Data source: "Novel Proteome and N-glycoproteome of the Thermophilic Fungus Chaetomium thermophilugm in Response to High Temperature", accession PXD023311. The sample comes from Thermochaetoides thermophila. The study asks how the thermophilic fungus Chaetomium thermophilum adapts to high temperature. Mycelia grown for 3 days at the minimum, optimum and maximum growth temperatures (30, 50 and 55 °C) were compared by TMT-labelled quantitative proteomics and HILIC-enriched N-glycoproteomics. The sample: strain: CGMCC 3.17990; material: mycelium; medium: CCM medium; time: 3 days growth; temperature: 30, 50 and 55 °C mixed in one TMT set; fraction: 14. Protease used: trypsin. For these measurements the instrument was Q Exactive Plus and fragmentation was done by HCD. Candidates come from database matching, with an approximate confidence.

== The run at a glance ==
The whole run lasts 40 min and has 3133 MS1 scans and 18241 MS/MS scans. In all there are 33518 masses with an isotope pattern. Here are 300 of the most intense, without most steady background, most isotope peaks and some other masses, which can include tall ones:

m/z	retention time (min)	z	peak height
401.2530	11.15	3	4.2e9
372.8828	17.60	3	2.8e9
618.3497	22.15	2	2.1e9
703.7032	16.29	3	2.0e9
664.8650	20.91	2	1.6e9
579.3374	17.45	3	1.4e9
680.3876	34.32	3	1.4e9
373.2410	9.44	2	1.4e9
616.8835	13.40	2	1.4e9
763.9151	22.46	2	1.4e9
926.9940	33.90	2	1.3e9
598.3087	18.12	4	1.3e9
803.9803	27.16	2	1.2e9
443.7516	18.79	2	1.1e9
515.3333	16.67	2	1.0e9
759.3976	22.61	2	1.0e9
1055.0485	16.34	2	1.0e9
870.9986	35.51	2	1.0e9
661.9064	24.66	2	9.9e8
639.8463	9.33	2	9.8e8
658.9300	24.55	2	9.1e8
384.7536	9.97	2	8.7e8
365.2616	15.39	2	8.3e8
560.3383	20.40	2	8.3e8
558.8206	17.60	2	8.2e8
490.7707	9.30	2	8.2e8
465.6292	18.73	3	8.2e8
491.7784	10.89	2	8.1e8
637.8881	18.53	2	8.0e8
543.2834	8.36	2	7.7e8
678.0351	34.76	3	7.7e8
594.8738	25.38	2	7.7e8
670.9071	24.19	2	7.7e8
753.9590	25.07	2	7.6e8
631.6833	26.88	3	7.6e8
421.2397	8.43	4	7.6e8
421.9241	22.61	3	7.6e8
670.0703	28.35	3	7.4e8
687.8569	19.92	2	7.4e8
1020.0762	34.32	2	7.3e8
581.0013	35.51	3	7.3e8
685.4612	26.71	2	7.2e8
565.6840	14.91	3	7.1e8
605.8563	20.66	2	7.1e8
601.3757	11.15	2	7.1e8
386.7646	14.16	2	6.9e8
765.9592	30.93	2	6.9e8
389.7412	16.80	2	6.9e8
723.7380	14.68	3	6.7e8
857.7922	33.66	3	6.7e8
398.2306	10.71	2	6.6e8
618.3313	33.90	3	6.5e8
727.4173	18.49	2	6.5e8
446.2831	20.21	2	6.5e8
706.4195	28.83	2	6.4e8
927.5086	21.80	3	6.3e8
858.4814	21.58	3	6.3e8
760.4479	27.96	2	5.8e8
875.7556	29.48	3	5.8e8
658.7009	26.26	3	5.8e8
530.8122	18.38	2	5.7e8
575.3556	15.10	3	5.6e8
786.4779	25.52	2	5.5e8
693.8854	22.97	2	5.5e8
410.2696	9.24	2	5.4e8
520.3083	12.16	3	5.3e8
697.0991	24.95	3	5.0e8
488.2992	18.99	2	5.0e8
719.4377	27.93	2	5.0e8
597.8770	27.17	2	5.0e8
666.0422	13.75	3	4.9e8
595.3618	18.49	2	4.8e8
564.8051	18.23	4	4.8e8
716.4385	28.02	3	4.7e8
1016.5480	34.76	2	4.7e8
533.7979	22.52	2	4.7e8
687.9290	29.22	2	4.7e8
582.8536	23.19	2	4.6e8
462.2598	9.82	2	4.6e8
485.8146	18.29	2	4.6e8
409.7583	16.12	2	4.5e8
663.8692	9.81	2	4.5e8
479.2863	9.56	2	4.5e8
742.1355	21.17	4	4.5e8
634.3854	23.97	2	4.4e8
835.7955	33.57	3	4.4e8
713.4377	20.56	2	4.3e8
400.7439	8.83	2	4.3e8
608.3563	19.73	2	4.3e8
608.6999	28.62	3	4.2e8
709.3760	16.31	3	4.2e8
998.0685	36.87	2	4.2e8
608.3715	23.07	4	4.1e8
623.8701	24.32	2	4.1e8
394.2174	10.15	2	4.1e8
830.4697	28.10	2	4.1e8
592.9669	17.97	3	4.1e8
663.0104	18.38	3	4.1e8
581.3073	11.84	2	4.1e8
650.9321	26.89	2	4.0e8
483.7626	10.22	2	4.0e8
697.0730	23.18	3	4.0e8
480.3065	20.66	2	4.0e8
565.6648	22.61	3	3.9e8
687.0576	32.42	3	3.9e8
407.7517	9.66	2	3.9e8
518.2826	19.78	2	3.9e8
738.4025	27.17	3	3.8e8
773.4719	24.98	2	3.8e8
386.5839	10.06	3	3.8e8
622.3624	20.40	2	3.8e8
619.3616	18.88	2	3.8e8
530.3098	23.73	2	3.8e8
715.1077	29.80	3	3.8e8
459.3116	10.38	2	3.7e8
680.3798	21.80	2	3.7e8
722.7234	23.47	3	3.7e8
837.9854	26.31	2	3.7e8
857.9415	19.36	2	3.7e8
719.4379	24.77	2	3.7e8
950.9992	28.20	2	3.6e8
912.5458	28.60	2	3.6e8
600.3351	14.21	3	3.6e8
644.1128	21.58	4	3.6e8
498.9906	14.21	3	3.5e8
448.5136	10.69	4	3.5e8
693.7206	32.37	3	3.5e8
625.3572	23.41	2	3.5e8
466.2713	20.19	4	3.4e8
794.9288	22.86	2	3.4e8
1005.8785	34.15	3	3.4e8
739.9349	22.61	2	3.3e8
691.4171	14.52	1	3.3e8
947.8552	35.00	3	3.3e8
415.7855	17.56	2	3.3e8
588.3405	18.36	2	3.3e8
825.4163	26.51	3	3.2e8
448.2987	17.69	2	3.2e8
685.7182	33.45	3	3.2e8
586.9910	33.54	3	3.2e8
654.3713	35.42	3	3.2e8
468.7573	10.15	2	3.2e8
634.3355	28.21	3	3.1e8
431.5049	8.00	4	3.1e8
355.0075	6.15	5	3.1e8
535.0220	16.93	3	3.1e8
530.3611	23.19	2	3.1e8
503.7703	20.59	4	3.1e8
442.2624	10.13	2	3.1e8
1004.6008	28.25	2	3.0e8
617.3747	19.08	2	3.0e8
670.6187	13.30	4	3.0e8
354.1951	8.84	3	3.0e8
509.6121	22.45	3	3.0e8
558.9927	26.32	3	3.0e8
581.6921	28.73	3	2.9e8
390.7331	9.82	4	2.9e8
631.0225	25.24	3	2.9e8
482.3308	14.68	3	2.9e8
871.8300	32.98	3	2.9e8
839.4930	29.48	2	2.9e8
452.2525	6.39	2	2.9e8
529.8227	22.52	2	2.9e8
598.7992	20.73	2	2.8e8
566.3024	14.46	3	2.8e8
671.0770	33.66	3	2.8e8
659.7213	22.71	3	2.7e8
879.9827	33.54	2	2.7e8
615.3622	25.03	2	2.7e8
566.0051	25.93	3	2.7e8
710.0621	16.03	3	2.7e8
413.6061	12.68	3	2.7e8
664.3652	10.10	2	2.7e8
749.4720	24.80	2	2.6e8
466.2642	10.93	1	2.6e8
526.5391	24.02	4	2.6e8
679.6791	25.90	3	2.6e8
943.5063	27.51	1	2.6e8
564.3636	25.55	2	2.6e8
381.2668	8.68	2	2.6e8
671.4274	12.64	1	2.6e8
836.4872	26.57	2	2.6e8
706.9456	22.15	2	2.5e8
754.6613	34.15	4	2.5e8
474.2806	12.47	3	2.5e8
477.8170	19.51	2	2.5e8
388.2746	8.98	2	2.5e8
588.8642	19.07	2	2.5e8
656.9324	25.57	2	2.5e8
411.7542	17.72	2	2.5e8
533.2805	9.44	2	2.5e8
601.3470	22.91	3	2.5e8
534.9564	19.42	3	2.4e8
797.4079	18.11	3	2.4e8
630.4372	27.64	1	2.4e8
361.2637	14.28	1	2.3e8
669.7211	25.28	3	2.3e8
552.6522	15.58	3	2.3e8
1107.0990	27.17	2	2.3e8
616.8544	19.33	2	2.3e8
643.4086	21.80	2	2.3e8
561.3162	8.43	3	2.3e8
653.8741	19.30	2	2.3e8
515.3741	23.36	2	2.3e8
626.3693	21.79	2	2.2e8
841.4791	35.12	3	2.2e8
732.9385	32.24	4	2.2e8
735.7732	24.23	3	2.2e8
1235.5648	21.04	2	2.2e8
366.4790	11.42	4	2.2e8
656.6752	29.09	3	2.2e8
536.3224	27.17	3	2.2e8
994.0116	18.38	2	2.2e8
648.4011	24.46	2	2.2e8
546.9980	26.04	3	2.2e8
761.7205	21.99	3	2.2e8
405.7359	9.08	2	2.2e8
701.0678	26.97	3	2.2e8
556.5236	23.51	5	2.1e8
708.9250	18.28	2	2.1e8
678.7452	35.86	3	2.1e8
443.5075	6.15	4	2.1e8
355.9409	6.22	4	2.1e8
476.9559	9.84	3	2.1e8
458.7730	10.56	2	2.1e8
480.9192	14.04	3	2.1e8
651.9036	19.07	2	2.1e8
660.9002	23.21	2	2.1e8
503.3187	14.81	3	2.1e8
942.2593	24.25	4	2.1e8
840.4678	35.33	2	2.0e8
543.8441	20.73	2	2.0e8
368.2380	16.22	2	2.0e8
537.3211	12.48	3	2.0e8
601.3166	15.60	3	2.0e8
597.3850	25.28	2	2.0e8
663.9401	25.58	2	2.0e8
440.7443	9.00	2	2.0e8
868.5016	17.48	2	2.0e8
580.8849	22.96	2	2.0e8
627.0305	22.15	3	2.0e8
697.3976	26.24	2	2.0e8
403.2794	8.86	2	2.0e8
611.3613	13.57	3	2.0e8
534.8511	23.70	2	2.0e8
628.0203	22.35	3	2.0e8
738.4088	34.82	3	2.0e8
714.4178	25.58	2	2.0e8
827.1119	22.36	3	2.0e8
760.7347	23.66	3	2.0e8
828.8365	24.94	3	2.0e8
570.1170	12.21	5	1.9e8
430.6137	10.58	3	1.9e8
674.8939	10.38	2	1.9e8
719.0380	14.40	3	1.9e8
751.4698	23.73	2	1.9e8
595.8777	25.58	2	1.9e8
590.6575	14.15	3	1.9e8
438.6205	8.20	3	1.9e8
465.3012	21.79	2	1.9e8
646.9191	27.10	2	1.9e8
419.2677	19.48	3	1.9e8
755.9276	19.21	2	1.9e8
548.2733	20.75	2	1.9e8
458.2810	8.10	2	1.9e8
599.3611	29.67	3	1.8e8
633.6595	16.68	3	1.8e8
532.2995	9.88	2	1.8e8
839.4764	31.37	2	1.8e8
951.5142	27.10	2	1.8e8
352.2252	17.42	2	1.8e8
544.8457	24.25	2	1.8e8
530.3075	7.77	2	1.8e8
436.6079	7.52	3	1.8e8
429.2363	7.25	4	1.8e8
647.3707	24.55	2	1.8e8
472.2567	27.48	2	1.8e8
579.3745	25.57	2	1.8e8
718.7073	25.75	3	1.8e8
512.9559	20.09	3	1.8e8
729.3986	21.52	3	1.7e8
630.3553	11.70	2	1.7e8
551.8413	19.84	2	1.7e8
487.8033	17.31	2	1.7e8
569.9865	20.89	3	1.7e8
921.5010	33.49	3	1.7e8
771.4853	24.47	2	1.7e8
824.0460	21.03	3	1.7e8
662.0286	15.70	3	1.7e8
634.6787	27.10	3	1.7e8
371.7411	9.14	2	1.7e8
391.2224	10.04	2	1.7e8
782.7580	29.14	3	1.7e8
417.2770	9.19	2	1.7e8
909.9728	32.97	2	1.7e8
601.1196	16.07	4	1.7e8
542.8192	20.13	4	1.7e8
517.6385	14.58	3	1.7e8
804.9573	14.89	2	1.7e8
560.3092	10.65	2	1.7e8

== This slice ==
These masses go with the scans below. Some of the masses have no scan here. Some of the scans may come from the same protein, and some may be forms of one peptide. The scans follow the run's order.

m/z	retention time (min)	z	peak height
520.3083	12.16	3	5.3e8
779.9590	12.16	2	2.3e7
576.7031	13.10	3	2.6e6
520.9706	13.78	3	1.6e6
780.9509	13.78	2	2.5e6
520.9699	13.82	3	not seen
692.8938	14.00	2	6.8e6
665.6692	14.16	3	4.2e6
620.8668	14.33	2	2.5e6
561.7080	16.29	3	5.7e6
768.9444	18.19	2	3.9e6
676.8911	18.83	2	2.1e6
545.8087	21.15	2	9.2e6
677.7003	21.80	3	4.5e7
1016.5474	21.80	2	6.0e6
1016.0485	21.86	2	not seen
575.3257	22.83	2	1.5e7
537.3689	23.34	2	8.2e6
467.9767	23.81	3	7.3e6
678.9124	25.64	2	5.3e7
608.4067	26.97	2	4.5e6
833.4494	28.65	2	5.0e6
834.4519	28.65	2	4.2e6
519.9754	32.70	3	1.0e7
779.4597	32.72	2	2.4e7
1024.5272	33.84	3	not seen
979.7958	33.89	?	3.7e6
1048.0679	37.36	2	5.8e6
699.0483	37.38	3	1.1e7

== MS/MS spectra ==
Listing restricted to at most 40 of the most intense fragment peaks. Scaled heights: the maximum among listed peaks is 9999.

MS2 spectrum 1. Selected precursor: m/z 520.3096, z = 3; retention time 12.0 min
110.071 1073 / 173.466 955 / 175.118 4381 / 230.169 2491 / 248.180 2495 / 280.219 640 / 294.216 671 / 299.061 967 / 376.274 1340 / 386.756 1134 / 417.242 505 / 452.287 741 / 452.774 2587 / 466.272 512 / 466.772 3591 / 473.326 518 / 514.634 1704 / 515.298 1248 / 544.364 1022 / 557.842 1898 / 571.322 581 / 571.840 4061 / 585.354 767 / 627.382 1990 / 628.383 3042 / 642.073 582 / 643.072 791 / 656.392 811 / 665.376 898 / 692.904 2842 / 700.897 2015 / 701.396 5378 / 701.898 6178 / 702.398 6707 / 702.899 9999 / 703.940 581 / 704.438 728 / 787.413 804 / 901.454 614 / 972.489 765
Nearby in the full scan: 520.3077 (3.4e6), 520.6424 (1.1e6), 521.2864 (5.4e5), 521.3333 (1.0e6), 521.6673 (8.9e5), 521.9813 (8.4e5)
Marked peaks: y1 175.118 | tag ion 230.169 | b1++ 294.216 | b3++ 386.756 | y3 417.242 | b4++ 466.772 | prec-NH3+++ 514.634 | b5++ 515.298 | b6++ 571.840 | y5 627.382 | b7++ 628.383 | b8++ 692.904 | y6 787.413 | y7 901.454 | y8 972.489
Candidates:
1) (tmt)-K(tmt)ANC(cam)PIIER, 0.99
From: 40S ribosomal protein s5-like protein (CTHT_0015350, G0S1Z0, Chaetomium thermophilum)

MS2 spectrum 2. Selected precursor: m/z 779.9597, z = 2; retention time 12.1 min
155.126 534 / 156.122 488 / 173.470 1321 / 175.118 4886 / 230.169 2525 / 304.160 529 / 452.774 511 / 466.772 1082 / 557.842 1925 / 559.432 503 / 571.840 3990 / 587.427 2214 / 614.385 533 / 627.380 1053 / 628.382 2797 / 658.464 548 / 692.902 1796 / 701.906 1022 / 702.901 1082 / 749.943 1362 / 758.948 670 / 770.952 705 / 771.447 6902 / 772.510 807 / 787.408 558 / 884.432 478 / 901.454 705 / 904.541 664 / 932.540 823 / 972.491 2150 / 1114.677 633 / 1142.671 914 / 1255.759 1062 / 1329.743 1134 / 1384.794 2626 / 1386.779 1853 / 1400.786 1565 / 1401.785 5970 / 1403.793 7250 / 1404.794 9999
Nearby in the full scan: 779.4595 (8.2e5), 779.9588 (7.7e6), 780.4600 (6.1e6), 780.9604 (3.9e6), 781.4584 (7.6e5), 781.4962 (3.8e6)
Same neutral mass as scan 1, in a different charge state and at about the same time. Recurring here: that scan's b6++, b7++, b8++, y1, y5, y6, y7 and y8.
Marked peaks: y1 175.118 | tag ion 230.169 | y2 304.160 | b4++ 466.772 | a1 559.432 | b6++ 571.840 | b1 587.427 | y5 627.380 | b7++ 628.382 | b2 658.464 | b8++ 692.902 | prec-H2O++ 770.952 | prec-NH3++ 771.447 | b3 772.510 | y6 787.408 | y7-NH3 884.432 | y7 901.454 | a4 904.541 | b4 932.540 | y8 972.491 | a6 1114.677 | b6 1142.671 | b7 1255.759 | b8 1384.794
Candidates:
1) (tmt)-K(tmt)ANC(cam)PIIER, 0.99
From: 40S ribosomal protein s5-like protein (CTHT_0015350, G0S1Z0, Chaetomium thermophilum)

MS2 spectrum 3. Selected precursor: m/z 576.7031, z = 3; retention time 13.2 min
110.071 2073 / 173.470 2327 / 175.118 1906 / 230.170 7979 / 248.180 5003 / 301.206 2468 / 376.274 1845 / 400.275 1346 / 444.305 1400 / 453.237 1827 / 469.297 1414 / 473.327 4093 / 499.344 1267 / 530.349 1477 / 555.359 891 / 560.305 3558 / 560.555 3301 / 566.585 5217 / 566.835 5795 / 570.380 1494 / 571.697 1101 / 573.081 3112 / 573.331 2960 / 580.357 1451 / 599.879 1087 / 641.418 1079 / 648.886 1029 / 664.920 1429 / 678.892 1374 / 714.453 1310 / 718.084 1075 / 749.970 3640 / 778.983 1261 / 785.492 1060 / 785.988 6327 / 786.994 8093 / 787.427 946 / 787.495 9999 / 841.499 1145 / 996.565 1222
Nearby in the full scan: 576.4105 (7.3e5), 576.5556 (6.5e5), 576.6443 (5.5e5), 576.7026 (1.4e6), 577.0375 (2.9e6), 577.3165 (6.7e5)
Marked peaks: no ion series assigned
Candidates: unassigned

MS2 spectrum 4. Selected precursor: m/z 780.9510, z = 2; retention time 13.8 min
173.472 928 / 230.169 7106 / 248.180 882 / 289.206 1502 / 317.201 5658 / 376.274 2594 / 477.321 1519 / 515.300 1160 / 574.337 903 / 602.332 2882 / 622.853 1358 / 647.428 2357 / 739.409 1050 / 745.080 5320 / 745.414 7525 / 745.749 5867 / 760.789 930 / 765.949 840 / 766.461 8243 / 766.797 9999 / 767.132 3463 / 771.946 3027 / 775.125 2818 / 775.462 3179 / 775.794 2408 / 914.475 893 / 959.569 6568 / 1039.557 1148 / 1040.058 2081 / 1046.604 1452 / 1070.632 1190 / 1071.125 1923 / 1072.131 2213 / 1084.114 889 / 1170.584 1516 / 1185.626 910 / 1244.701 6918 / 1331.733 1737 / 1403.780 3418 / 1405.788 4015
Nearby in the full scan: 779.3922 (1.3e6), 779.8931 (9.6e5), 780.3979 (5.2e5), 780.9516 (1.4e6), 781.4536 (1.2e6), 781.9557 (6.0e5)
Marked peaks: tag ion 230.169 | a1 289.206 | b1 317.201 | y1 376.274 | y2 477.321 | b3 515.300 | a4 574.337 | b4 602.332 | y11++ 622.853 | y4 647.428 | prec-H2O++ 771.946 | b8 914.475 | y8 959.569 | y9 1046.604 | b11 1185.626 | y11 1244.701
Candidates:
1) (tmt)-SPTSPSGAGLTK(tmt), 0.99
From: Mitochondrial import inner membrane translocase subunit TIM50 (CTHT_0063440, G0SEE3, Chaetomium thermophilum)

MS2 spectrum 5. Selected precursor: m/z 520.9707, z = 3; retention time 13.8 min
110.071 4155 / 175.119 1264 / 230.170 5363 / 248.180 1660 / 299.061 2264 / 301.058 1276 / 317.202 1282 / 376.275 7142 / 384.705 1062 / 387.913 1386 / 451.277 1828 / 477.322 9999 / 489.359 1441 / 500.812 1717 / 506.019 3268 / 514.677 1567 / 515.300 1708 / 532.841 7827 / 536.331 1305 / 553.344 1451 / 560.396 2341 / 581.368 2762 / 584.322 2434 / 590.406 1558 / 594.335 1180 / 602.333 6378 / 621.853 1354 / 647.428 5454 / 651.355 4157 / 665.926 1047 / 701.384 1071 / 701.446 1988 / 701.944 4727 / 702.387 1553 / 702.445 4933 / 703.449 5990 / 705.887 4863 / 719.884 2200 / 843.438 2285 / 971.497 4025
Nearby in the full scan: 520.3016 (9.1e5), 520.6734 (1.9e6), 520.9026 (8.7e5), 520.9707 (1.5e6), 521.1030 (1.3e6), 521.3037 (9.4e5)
The same neutral mass as scan 4, at another charge and at about the same time. Recurring here: scan 4's b1, b3, b4, y1, y2 and y4.
Marked peaks: tag ion 230.170 | b1 317.202 | y1 376.275 | y2 477.322 | b3 515.300 | b4-H2O 584.322 | y3 590.406 | b4 602.333 | y4 647.428 | b7 843.438 | b9 971.497
Candidates:
1) (tmt)-SPTSPSGAGLTK(tmt), 0.99
From: Mitochondrial import inner membrane translocase subunit TIM50 (CTHT_0063440, G0SEE3, Chaetomium thermophilum)

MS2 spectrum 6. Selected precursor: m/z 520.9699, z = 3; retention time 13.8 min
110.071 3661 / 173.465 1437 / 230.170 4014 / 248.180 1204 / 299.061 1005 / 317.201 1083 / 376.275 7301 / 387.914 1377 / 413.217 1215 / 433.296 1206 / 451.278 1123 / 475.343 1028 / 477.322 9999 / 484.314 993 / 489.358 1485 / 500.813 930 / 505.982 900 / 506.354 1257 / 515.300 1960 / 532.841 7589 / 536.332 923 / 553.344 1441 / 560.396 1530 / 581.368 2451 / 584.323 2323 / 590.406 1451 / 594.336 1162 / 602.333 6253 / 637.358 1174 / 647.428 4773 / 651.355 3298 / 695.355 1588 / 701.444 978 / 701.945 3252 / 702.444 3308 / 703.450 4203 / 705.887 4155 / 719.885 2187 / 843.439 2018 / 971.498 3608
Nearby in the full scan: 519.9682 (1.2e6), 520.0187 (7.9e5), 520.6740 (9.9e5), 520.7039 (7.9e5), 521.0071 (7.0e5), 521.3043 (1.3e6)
The same neutral mass as scan 4, at another charge and at about the same time. Shared peaks include that scan's b1, b3, b4, y1, y2 and y4.
Marked peaks: tag ion 230.170 | b1 317.201 | y1 376.275 | y2 477.322 | b3 515.300 | b4-H2O 584.323 | y3 590.406 | b4 602.333 | y4 647.428 | y5-NH3 701.444 | b7 843.439 | b9 971.498
Candidates:
1) (tmt)-SPTSPSGAGLTK(tmt), 0.99
From: Mitochondrial import inner membrane translocase subunit TIM50 (CTHT_0063440, G0SEE3, Chaetomium thermophilum)

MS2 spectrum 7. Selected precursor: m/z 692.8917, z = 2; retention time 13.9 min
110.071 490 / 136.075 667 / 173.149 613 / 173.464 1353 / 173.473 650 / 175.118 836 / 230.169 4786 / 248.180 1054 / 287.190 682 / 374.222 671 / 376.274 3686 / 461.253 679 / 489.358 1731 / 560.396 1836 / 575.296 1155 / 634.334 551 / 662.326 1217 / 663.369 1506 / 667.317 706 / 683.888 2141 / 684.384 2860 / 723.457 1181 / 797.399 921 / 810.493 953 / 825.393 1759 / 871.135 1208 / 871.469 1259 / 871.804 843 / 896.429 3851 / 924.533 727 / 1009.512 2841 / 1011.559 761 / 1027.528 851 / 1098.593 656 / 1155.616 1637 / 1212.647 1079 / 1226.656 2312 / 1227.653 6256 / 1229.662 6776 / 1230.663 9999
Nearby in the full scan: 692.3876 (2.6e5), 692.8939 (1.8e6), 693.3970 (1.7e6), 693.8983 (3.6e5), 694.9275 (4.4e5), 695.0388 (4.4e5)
Marked peaks: immonium Y 136.075 | tag ion 230.169 | b1 287.190 | b2 374.222 | y1 376.274 | b3 461.253 | y2 489.358 | y3 560.396 | b4 575.296 | a5 634.334 | b5 662.326 | prec-H2O++ 683.888 | prec-NH3++ 684.384 | y4 723.457 | a6 797.399 | y5 810.493 | b6 825.393 | b7 896.429 | y6 924.533 | b8 1009.512 | y7 1011.559 | y8 1098.593
Candidates:
1) (tmt)-GSSNSYAIK(tmt), 0.99
From: 40S ribosomal protein s5-like protein (CTHT_0015350, G0S1Z0, Chaetomium thermophilum)

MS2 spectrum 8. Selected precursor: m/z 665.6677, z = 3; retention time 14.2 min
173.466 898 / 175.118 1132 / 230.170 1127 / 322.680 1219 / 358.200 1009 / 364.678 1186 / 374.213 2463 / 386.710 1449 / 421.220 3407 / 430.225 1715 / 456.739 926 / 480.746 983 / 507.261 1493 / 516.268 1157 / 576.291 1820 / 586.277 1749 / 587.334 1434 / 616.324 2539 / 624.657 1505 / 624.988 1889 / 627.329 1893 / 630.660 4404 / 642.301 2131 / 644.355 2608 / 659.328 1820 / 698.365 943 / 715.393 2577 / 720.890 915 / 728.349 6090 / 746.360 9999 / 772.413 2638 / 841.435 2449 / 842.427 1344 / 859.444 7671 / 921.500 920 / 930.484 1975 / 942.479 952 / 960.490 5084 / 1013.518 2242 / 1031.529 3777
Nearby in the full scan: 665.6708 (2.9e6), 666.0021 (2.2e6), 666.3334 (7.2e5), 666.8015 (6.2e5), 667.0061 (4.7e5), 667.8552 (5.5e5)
Marked peaks: no ion series assigned
Candidates: none found

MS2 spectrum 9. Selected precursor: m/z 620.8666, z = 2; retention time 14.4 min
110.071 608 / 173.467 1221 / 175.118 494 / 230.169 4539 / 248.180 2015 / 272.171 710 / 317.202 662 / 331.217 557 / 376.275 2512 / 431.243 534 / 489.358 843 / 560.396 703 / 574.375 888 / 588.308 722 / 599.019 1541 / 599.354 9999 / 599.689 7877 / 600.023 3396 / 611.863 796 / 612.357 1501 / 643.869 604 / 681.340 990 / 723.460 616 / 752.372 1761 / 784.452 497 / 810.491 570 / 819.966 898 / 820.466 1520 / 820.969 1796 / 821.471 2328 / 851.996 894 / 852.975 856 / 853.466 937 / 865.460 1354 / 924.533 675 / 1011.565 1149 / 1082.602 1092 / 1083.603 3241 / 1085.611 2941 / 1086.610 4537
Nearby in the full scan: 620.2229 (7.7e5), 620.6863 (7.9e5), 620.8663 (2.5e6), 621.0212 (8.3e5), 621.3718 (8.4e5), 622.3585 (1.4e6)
Relative to scan 7, the neutral mass is about 144.05 Da lighter. The peaks in common include that scan's y1, y2, y3, y4, y5 and y6. Shifted by that mass: that scan's b3 to 317.202 (b1 here), b4 to 431.243 (b2 here), b6 to 681.340 (b4 here), b7 to 752.372 (b5 here), b8 to 865.460 (b6 here).
Marked peaks: tag ion 230.169 | b1 317.202 | y1 376.275 | b2 431.243 | y2 489.358 | y3 560.396 | prec-H2O++ 611.863 | prec-NH3++ 612.357 | b4 681.340 | y4 723.460 | b5 752.372 | y5 810.491 | b6 865.460 | y6 924.533
Candidates:
1) (tmt)-SNSYAIK(tmt), 0.99
From: 40S ribosomal protein s5-like protein (CTHT_0015350, G0S1Z0, Chaetomium thermophilum)

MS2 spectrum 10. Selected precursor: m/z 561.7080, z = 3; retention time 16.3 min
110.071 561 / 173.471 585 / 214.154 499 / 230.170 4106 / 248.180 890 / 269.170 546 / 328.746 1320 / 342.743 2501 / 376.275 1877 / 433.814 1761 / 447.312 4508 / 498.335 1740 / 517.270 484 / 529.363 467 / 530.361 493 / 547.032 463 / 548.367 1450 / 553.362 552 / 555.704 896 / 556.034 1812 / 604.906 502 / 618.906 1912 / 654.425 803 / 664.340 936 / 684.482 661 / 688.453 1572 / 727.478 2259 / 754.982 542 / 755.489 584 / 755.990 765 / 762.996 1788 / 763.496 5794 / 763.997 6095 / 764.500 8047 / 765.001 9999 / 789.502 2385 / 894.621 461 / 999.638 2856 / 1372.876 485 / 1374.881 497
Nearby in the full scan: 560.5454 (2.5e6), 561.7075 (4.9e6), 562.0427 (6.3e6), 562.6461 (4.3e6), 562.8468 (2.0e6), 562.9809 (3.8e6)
Marked peaks: tag ion 230.170 | b2++ 342.743 | y1 376.275 | y2 447.312 | b5++ 498.335 | b6-H2O++ 553.362 | prec-H2O+++ 555.704 | prec-NH3+++ 556.034 | b7++ 618.906 | b8++ 654.425 | b2 684.482 | y4 688.453 | b3-NH3 764.500 | y5 789.502 | b4 894.621 | y7 999.638
Candidates:
1) (tmt)-PK(tmt)PITQIAK(tmt), 0.98
From: C-1-tetrahydrofolate synthase, cytoplasmic (CTHT_0045900, G0S9H4, Chaetomium thermophilum)

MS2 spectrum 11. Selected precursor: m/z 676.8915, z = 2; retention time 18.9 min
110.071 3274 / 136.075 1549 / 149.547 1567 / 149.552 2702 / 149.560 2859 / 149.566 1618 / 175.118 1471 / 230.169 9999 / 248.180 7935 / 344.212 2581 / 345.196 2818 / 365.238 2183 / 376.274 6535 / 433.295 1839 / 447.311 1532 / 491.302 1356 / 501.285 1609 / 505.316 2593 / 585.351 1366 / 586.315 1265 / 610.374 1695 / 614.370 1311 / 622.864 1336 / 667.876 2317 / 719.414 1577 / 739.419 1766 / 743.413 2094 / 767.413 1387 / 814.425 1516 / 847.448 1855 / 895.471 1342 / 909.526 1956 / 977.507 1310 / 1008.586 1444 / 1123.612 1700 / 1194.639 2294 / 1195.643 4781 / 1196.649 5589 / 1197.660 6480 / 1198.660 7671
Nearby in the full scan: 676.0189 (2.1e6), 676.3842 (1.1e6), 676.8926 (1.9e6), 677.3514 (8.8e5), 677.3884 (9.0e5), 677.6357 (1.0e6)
Marked peaks: immonium Y 136.075 | tag ion 230.169 | b1 345.196 | y1 376.274 | y2 447.311 | b3 501.285 | y3 610.374 | b4 614.370 | y4 739.419 | b5 743.413 | y6 909.526 | b7 977.507 | y7 1008.586
Candidates:
1) (tmt)-DVGIEYAK(tmt), 0.99
From: Alpha/beta hydrolase fold-3 domain-containing protein (CTHT_0039680, G0S4C4, Chaetomium thermophilum)

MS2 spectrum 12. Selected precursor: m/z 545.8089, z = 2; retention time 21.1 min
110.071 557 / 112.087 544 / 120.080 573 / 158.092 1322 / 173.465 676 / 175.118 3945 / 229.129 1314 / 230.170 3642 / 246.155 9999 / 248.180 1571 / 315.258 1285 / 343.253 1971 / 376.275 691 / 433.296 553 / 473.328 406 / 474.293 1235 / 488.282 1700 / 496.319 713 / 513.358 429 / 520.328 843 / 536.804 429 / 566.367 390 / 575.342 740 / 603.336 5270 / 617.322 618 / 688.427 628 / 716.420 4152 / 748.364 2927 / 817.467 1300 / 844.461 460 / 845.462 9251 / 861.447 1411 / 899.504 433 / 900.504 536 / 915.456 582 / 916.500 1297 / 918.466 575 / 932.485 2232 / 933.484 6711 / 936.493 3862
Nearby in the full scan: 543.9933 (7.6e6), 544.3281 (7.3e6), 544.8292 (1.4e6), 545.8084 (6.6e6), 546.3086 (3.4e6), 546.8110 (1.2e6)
Marked peaks: immonium R-NH3 112.087 | y1-NH3 158.092 | y1 175.118 | y2-NH3 229.129 | tag ion 230.170 | y2 246.155 | a1 315.258 | b1 343.253 | b2 474.293 | y4 488.282 | prec-H2O++ 536.804 | a3 575.342 | b3 603.336 | y5 617.322 | a4 688.427 | b4 716.420 | y6 748.364 | a5 817.467 | b5 845.462 | b6 916.500
Candidates:
1) (tmt)-IMELEAR, 0.99
From: Nuclear distribution protein PAC1 (PAC1, G0S3A8, Chaetomium thermophilum)

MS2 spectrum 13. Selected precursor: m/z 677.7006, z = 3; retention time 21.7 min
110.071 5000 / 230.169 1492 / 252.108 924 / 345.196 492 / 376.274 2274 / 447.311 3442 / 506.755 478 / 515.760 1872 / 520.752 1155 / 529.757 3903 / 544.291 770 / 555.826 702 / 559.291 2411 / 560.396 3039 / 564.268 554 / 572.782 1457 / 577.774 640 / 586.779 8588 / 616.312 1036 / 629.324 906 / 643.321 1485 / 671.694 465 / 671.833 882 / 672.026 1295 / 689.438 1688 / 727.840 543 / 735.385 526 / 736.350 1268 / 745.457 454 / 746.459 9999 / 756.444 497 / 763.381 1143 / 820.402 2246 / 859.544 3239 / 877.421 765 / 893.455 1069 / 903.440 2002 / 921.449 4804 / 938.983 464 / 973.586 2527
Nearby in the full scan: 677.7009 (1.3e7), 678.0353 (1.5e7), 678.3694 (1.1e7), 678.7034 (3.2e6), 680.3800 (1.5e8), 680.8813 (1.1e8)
Marked peaks: immonium H 110.071 | tag ion 230.169 | internal HN 252.108 | b1 345.196 | y1 376.274 | y2 447.311 | b8-H2O++ 520.752 | b8++ 529.757 | y8++ 555.826 | b3 559.291 | y3 560.396 | b9-H2O++ 577.774 | b9++ 586.779 | b4 616.312 | b10++ 643.321 | prec-H2O+++ 671.694 | b11++ 671.833 | prec-NH3+++ 672.026 | y4 689.438 | b12-NH3++ 727.840 | a5 735.385 | b12++ 736.350 | y5 746.459 | b5 763.381 | b6 820.402 | y6 859.544 | a7 893.455 | b7-H2O 903.440 | b7 921.449 | y7 973.586
Candidates:
1) (tmt)-DVDGFGTHNIGELAK(tmt), 0.99
From: C-1-tetrahydrofolate synthase, cytoplasmic (CTHT_0045900, G0S9H4, Chaetomium thermophilum)

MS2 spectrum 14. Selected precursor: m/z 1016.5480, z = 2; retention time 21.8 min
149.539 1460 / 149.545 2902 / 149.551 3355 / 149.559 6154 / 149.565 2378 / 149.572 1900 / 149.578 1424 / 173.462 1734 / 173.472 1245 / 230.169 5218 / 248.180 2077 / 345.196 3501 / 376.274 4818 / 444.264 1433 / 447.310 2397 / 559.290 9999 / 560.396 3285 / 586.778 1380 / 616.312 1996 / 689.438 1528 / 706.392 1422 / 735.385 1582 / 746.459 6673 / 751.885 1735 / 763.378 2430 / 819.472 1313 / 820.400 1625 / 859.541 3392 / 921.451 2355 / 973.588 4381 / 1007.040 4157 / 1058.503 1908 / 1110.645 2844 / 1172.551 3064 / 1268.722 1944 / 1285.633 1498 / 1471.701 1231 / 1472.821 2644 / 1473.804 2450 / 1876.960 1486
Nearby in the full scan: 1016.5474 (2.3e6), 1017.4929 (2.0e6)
Marked peaks: tag ion 230.169 | b1 345.196 | y1 376.274 | b2 444.264 | y2 447.310 | b3 559.290 | y3 560.396 | b9++ 586.778 | b4 616.312 | y4 689.438 | a5 735.385 | y5 746.459 | b5 763.378 | b6 820.400 | y6 859.541 | b7 921.451 | y7 973.588 | prec-H2O++ 1007.040 | b8 1058.503 | y8 1110.645 | b9 1172.551 | y10 1268.722 | b10 1285.633 | b12 1471.701
Candidates:
1) (tmt)-DVDGFGTHNIGELAK(tmt) at M+1, 0.99
From: C-1-tetrahydrofolate synthase, cytoplasmic (CTHT_0045900, G0S9H4, Chaetomium thermophilum)

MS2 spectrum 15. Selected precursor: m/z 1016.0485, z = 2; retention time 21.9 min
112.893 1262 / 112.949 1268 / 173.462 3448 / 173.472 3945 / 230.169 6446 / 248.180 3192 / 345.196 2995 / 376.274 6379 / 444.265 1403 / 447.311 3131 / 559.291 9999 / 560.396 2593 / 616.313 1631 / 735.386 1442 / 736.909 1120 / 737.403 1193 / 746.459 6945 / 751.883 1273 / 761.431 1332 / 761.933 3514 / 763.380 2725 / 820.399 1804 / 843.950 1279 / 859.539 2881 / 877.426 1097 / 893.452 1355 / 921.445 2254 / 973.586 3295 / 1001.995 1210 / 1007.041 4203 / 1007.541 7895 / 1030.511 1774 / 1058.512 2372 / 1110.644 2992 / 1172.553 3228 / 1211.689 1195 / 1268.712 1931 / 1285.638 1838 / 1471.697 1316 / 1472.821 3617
The same neutral mass as scan 13, in a different charge state and at about the same time. Recurring here: that scan's b6, b7, y1, y2, y3, y5, y6 and y7.
Marked peaks: tag ion 230.169 | b1 345.196 | y1 376.274 | b2 444.265 | y2 447.311 | b3 559.291 | y3 560.396 | b4 616.313 | a5 735.386 | y12++ 736.909 | y5 746.459 | b5 763.380 | b6 820.399 | y14++ 843.950 | y6 859.539 | a7 893.452 | b7 921.445 | y7 973.586 | prec-H2O++ 1007.041 | prec-NH3++ 1007.541 | a8 1030.511 | b8 1058.512 | y8 1110.644 | b9 1172.553 | y9 1211.689 | y10 1268.712 | b10 1285.638 | b12 1471.697
Candidates:
1) (tmt)-DVDGFGTHNIGELAK(tmt), 0.99
From: C-1-tetrahydrofolate synthase, cytoplasmic (CTHT_0045900, G0S9H4, Chaetomium thermophilum)

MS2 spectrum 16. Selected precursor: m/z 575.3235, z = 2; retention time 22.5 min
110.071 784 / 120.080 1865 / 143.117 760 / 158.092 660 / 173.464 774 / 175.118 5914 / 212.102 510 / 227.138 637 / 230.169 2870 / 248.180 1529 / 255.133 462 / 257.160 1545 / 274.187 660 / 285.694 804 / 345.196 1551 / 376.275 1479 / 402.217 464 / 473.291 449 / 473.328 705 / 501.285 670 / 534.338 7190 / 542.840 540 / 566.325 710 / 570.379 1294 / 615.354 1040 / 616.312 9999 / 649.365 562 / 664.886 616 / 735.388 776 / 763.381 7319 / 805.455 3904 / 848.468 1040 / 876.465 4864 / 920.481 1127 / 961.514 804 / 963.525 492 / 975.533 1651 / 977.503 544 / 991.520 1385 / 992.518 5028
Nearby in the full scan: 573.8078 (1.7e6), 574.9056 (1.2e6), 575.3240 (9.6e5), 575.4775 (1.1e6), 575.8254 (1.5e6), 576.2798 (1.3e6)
Marked peaks: immonium F 120.080 | y1-NH3 158.092 | y1 175.118 | tag ion 230.169 | y2-NH3 257.160 | y2 274.187 | b1 345.196 | b2 402.217 | a3 473.291 | b3 501.285 | y4 534.338 | prec-H2O++ 566.325 | b4 616.312 | y5 649.365 | a5 735.388 | b5 763.381 | y7 805.455 | a6 848.468 | b6 876.465 | b7 975.533
Candidates:
1) (tmt)-N(deam)GVDFIVR, 0.99
From: FAD-dependent oxidoreductase 2 FAD-binding domain-containing protein (CTHT_0020680, G0S3E1, Chaetomium thermophilum)

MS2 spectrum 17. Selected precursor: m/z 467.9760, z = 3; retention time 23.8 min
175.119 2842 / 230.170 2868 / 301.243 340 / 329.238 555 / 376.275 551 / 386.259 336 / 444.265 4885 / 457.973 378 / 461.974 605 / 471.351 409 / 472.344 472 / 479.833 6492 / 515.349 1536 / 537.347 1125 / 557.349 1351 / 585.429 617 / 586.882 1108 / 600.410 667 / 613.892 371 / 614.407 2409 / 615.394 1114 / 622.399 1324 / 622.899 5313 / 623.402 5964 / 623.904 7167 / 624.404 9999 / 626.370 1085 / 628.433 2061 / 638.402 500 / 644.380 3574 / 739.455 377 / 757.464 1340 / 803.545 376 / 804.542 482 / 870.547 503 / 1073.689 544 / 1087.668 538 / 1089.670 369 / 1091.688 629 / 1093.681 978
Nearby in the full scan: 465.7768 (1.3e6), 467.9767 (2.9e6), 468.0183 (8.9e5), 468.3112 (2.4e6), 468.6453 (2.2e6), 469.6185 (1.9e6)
Marked peaks: y1 175.119 | tag ion 230.170 | a1 301.243 | b1 329.238 | b2 444.265 | prec-H2O+++ 461.974 | internal LK(tmt) 471.351 | y6++ 479.833 | y2-NH3 515.349 | y7++ 537.347 | b3 557.349 | b7++ 614.407 | b4-H2O 626.370 | y3-NH3 628.433 | b4 644.380 | b5-H2O 739.455 | b5 757.464 | b6 870.547 | y7 1073.689
Candidates:
1) (tmt)-VDLSILK(tmt)R, 0.99
From: C-1-tetrahydrofolate synthase, cytoplasmic (CTHT_0045900, G0S9H4, Chaetomium thermophilum)

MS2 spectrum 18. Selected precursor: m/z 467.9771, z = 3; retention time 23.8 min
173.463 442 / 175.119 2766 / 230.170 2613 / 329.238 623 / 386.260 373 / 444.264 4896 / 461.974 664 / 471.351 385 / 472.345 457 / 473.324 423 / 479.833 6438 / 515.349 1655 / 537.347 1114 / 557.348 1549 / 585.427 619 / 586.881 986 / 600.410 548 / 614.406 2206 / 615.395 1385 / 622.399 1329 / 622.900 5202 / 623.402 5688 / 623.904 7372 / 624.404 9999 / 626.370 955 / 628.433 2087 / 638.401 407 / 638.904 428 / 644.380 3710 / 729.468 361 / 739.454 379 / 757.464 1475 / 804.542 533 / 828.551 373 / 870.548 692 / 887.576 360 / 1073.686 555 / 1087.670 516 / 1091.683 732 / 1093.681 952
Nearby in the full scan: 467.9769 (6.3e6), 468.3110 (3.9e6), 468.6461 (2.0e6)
Same precursor as scan 17 and at about the same time. Shared peaks include that scan's b4, b5, b6, b7++, y1, y6++, y7 and y7++.
Marked peaks: y1 175.119 | tag ion 230.170 | b1 329.238 | b2 444.264 | prec-H2O+++ 461.974 | internal LK(tmt) 471.351 | y6++ 479.833 | y2-NH3 515.349 | y7++ 537.347 | b3 557.348 | b7++ 614.406 | b4-H2O 626.370 | y3-NH3 628.433 | b4 644.380 | a5 729.468 | b5-H2O 739.454 | b5 757.464 | y5-NH3 828.551 | b6 870.548 | y7 1073.686
Candidates:
1) (tmt)-VDLSILK(tmt)R, 0.99
From: C-1-tetrahydrofolate synthase, cytoplasmic (CTHT_0045900, G0S9H4, Chaetomium thermophilum)

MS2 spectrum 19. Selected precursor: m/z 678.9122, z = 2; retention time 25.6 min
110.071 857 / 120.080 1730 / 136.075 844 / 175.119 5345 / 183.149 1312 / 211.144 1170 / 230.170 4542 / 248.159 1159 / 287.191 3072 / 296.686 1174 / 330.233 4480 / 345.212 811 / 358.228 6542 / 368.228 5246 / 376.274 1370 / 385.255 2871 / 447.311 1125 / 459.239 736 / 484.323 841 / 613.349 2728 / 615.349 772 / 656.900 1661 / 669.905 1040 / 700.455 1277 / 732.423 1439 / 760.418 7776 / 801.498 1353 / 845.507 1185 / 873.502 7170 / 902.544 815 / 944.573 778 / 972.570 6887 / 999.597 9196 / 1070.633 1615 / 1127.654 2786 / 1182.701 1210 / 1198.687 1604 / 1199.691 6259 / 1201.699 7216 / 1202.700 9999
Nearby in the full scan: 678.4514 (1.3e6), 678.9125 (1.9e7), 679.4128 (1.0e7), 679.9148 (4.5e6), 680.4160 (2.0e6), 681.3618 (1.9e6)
Marked peaks: immonium F 120.080 | y1 175.119 | internal PI-CO 183.149 | internal PI 211.144 | tag ion 230.170 | b1 287.191 | a2 330.233 | b2 358.228 | y3-NH3 368.228 | y3 385.255 | y4 484.323 | b5 613.349 | internal PTGFIV 615.349 | prec-H2O++ 669.905 | a6 732.423 | b6 760.418 | y7 801.498 | a7 845.507 | b7 873.502 | y8 902.544 | a8 944.573 | b8 972.570 | y9 999.597 | y10 1070.633 | b10 1182.701
Candidates:
1) (tmt)-GAPTGFIVPIR, 0.99
From: C-1-tetrahydrofolate synthase, cytoplasmic (CTHT_0045900, G0S9H4, Chaetomium thermophilum)

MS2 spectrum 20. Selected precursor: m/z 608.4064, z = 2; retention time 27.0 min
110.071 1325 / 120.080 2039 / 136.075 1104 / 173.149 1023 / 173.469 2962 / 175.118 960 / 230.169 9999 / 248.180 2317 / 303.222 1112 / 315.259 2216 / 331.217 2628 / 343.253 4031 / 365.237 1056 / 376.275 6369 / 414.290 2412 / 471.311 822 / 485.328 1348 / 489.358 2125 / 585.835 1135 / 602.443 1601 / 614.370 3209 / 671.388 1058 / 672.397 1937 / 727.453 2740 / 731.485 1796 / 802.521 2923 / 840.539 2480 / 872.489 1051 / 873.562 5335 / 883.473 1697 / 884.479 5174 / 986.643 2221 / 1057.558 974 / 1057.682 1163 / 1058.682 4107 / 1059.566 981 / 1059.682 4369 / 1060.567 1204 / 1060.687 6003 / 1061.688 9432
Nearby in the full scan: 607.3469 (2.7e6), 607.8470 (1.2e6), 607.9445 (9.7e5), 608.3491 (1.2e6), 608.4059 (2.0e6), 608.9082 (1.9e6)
Marked peaks: tag ion 230.169 | a1 315.259 | b1 343.253 | y1 376.275 | b2 414.290 | b3 485.328 | y2 489.358 | y3 602.443 | b4 614.370 | b5 727.453 | y4 731.485 | y5 802.521 | b6 840.539 | y6 873.562
Candidates:
1) (tmt)-IAAELIK(tmt), 0.45
2) (tmt)-IAAELLK(tmt), 0.30
3) (tmt)-LAAELLK(tmt), 0.20
The sequence fits with Ile and with Leu.
From: C-1-tetrahydrofolate synthase, cytoplasmic (CTHT_0045900, G0S9H4, Chaetomium thermophilum)

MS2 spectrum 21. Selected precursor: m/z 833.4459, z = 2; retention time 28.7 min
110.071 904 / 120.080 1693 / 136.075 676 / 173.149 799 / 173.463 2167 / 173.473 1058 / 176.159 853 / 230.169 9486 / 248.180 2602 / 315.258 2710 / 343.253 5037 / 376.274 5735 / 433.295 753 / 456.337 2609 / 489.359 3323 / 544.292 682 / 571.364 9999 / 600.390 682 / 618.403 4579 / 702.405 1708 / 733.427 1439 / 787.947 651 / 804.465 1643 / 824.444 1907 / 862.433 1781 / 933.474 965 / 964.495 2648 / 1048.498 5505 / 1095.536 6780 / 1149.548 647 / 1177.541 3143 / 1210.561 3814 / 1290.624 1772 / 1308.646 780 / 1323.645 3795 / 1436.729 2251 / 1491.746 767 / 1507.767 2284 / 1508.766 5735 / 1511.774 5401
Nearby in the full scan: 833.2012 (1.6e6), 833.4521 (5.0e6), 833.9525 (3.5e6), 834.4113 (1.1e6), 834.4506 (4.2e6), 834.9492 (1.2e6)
Marked peaks: tag ion 230.169 | a1 315.258 | b1 343.253 | y1 376.274 | b2 456.337 | y2 489.359 | b3 571.364 | y3-H2O 600.390 | y3 618.403 | b4 702.405 | y4 733.427 | y5 804.465 | prec-H2O++ 824.444 | b5 862.433 | b6 933.474 | y6 964.495 | b7 1048.498 | y7 1095.536 | a8 1149.548 | b8 1177.541 | y8 1210.561 | b9 1290.624 | y9 1323.645
Candidates:
1) (tmt)-LLDMC(cam)ADELK(tmt), 0.99
From: Proteasome subunit beta (CTHT_0065060, G0SG52, Chaetomium thermophilum)

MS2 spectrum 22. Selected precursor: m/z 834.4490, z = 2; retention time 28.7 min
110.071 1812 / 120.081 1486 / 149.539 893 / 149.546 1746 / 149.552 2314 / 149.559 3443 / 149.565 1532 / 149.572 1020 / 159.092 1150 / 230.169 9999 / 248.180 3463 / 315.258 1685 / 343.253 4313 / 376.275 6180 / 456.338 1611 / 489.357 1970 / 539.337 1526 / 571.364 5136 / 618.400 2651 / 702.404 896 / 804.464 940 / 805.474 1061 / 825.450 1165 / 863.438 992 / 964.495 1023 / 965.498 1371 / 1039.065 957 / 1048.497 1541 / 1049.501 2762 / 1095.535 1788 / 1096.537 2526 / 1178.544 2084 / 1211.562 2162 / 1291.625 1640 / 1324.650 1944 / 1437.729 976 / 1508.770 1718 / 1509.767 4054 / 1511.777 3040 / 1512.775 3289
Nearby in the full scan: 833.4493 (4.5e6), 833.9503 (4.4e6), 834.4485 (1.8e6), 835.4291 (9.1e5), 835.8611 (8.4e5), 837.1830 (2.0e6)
Marked peaks: tag ion 230.169 | a1 315.258 | b1 343.253 | y1 376.275 | b2 456.338 | y2 489.357 | b3 571.364 | y3 618.400 | b4 702.404 | y5 804.464 | y5 M+1 805.474 | y6 964.495 | y6 M+1 965.498 | b7 1048.497 | b7 M+1 1049.501 | y7 1095.535 | y7 M+1 1096.537
Candidates:
1) (tmt)-LLDMC(cam)ADELK(tmt) at M+2, 0.99
From: Proteasome subunit beta (CTHT_0065060, G0SG52, Chaetomium thermophilum)

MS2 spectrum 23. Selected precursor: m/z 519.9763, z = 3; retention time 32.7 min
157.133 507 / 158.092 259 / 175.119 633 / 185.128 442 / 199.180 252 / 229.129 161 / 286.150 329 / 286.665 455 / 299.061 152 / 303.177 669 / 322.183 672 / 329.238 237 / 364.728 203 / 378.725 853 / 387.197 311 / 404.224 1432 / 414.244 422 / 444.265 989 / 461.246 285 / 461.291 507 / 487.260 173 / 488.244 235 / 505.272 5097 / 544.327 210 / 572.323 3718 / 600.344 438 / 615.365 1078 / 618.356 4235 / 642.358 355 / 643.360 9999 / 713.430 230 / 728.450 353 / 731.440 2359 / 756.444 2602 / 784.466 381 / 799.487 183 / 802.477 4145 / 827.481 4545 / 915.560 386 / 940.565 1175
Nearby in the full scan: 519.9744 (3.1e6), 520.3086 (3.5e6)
Marked peaks: internal AI-CO 157.133 | y1-NH3 158.092 | y1 175.119 | internal AI 185.128 | y2-NH3 229.129 | y3-NH3 286.150 | y3 303.177 | b1 329.238 | y4-NH3 387.197 | y4 404.224 | b2 444.265 | y5-H2O 487.260 | y5-NH3 488.244 | y5 505.272 | a3 544.327 | b3 572.323 | y6-H2O 600.344 | a4 615.365 | y6 618.356 | b4 643.360 | y7-H2O 713.430 | a5 728.450 | y7 731.440 | b5 756.444 | y8-H2O 784.466 | a6 799.487 | y8 802.477 | b6 827.481 | y9 915.560 | b7 940.565
Candidates:
1) (tmt)-VN(deam)QAIALLTTGAR, 0.98
From: 40S ribosomal protein s5-like protein (CTHT_0015350, G0S1Z0, Chaetomium thermophilum)

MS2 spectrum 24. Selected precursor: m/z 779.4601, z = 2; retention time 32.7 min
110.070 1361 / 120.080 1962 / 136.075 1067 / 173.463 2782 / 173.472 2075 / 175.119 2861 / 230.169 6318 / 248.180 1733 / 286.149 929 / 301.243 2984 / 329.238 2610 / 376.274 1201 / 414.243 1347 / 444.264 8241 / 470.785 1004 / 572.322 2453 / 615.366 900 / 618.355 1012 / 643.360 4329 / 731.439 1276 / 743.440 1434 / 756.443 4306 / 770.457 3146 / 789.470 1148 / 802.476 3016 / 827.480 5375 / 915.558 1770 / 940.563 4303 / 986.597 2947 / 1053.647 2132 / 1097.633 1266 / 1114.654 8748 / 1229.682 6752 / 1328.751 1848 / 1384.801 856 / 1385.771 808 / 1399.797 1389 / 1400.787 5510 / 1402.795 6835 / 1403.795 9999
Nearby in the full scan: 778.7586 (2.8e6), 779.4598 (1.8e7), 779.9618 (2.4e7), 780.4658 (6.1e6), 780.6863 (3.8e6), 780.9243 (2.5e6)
The same neutral mass as scan 23, in a different charge state and at about the same time. Shared peaks include that scan's b5, b6, b7, y1, y6, y7, y8 and y9.
Marked peaks: y1 175.119 | tag ion 230.169 | y3-NH3 286.149 | a1 301.243 | b1 329.238 | b2 444.264 | b3 572.322 | a4 615.366 | y6 618.355 | b4 643.360 | y7 731.439 | b5 756.443 | prec-H2O++ 770.457 | y8 802.476 | b6 827.480 | y9 915.558 | b7 940.563 | y10 986.597 | b8 1053.647 | y11-NH3 1097.633 | y11 1114.654 | y12 1229.682
Candidates:
1) (tmt)-VN(deam)QAIALLTTGAR, 0.99
From: 40S ribosomal protein s5-like protein (CTHT_0015350, G0S1Z0, Chaetomium thermophilum)

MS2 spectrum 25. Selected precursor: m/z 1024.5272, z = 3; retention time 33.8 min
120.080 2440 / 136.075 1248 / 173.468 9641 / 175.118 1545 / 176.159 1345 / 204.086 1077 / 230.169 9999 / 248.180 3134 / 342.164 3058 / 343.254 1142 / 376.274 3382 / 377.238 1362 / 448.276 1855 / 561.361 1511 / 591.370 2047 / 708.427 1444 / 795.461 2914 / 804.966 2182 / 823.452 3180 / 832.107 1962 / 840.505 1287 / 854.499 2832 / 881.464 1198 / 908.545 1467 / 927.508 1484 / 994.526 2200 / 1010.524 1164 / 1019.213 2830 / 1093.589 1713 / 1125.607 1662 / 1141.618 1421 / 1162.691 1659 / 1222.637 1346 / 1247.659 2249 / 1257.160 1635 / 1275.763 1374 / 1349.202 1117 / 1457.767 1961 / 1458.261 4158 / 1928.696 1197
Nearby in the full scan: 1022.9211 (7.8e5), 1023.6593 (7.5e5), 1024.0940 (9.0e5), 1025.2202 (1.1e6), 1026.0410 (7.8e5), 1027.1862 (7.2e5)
Marked peaks: no ion series assigned
Candidates: none found

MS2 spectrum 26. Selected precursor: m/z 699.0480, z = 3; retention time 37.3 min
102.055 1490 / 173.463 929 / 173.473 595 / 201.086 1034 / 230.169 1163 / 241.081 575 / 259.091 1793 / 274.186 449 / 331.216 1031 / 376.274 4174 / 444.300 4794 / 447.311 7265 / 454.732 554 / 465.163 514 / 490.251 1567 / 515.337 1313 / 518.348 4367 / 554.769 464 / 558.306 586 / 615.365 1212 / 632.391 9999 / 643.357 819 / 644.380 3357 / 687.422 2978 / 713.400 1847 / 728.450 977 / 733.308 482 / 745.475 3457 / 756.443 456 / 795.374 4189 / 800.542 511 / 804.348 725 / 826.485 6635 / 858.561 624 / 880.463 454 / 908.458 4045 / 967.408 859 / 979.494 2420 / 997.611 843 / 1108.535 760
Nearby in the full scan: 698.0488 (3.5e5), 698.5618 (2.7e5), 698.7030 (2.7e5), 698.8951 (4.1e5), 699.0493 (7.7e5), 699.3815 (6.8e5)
Marked peaks: immonium E 102.055 | internal AE 201.086 | tag ion 230.169 | internal EE-H2O 241.081 | internal EE 259.091 | b1 331.216 | y1 376.274 | b2 444.300 | y2 447.311 | internal IAEC(triox) 465.163 | b3 515.337 | y3 518.348 | y4-NH3 615.365 | y4 632.391 | b4 644.380 | y5-NH3 728.450 | y5 745.475 | b5 795.374 | y6 858.561 | a6 880.463 | b6 908.458 | b7 979.494 | b8 1108.535
Candidates:
1) (tmt)-TIAEC(triox)LAEELINAAK(tmt), 0.90
From: 40S ribosomal protein s5-like protein (CTHT_0015350, G0S1Z0, Chaetomium thermophilum)

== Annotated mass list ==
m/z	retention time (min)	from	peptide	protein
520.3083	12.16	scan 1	(tmt)-K(tmt)ANC(cam)PIIER	40S ribosomal protein s5-like protein (G0S1Z0)
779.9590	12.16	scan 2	(tmt)-K(tmt)ANC(cam)PIIER	40S ribosomal protein s5-like protein (G0S1Z0)
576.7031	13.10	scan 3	unassigned	-
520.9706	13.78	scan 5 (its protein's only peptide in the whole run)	(tmt)-SPTSPSGAGLTK(tmt)	Mitochondrial import inner membrane translocase subunit TIM50 (G0SEE3) (rests on one peptide)
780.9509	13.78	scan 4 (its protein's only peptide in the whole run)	(tmt)-SPTSPSGAGLTK(tmt)	Mitochondrial import inner membrane translocase subunit TIM50 (G0SEE3) (rests on one peptide)
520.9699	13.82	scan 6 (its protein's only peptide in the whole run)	(tmt)-SPTSPSGAGLTK(tmt)	Mitochondrial import inner membrane translocase subunit TIM50 (G0SEE3) (rests on one peptide)
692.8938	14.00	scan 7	(tmt)-GSSNSYAIK(tmt)	40S ribosomal protein s5-like protein (G0S1Z0)
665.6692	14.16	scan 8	unassigned	-
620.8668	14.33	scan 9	(tmt)-SNSYAIK(tmt)	40S ribosomal protein s5-like protein (G0S1Z0)
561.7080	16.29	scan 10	(tmt)-PK(tmt)PITQIAK(tmt)	C-1-tetrahydrofolate synthase, cytoplasmic (G0S9H4)
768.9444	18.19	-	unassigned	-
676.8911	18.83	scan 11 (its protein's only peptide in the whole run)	(tmt)-DVGIEYAK(tmt)	Alpha/beta hydrolase fold-3 domain-containing protein (G0S4C4) (rests on one peptide)
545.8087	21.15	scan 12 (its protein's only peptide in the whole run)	(tmt)-IMELEAR	PAC1 (rests on one peptide)
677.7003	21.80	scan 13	(tmt)-DVDGFGTHNIGELAK(tmt)	C-1-tetrahydrofolate synthase, cytoplasmic (G0S9H4)
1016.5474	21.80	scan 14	(tmt)-DVDGFGTHNIGELAK(tmt) at M+1	C-1-tetrahydrofolate synthase, cytoplasmic (G0S9H4)
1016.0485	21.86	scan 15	(tmt)-DVDGFGTHNIGELAK(tmt)	C-1-tetrahydrofolate synthase, cytoplasmic (G0S9H4)
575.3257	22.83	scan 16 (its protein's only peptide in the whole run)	(tmt)-N(deam)GVDFIVR	FAD-dependent oxidoreductase 2 FAD-binding domain-containing protein (G0S3E1) (rests on one peptide)
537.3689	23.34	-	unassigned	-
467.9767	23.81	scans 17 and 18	(tmt)-VDLSILK(tmt)R	C-1-tetrahydrofolate synthase, cytoplasmic (G0S9H4)
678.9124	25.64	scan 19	(tmt)-GAPTGFIVPIR	C-1-tetrahydrofolate synthase, cytoplasmic (G0S9H4)
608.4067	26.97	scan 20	(tmt)-IAAELIK(tmt) (I or L uncertain)	C-1-tetrahydrofolate synthase, cytoplasmic (G0S9H4)
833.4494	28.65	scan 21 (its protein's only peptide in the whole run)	(tmt)-LLDMC(cam)ADELK(tmt)	Proteasome subunit beta (G0SG52) (rests on one peptide)
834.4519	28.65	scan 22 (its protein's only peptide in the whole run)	(tmt)-LLDMC(cam)ADELK(tmt) at M+2	Proteasome subunit beta (G0SG52) (rests on one peptide)
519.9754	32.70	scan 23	(tmt)-VN(deam)QAIALLTTGAR	40S ribosomal protein s5-like protein (G0S1Z0)
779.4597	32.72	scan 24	(tmt)-VN(deam)QAIALLTTGAR	40S ribosomal protein s5-like protein (G0S1Z0)
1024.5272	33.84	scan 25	unassigned	-
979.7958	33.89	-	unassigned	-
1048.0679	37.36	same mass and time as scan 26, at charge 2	(tmt)-TIAEC(triox)LAEELINAAK(tmt)	40S ribosomal protein s5-like protein (G0S1Z0)
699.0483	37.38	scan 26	(tmt)-TIAEC(triox)LAEELINAAK(tmt)	40S ribosomal protein s5-like protein (G0S1Z0)

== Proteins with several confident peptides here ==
- Scans 1, 2, 7, 9, 23, 24 and 26: 5 peptides of 40S ribosomal protein s5-like protein (CTHT_0015350, G0S1Z0, Chaetomium thermophilum). These scans cover residues 71-79, 155-167 and 176-199 of its 212 residues.
- Scans 10, 13, 14, 15, 17, 18, 19 and 20: 5 peptides of C-1-tetrahydrofolate synthase, cytoplasmic (CTHT_0045900, G0S9H4, Chaetomium thermophilum). These scans cover residues 198-204, 254-268, 457-465, 484-491 and 1018-1028 of its 1074 residues.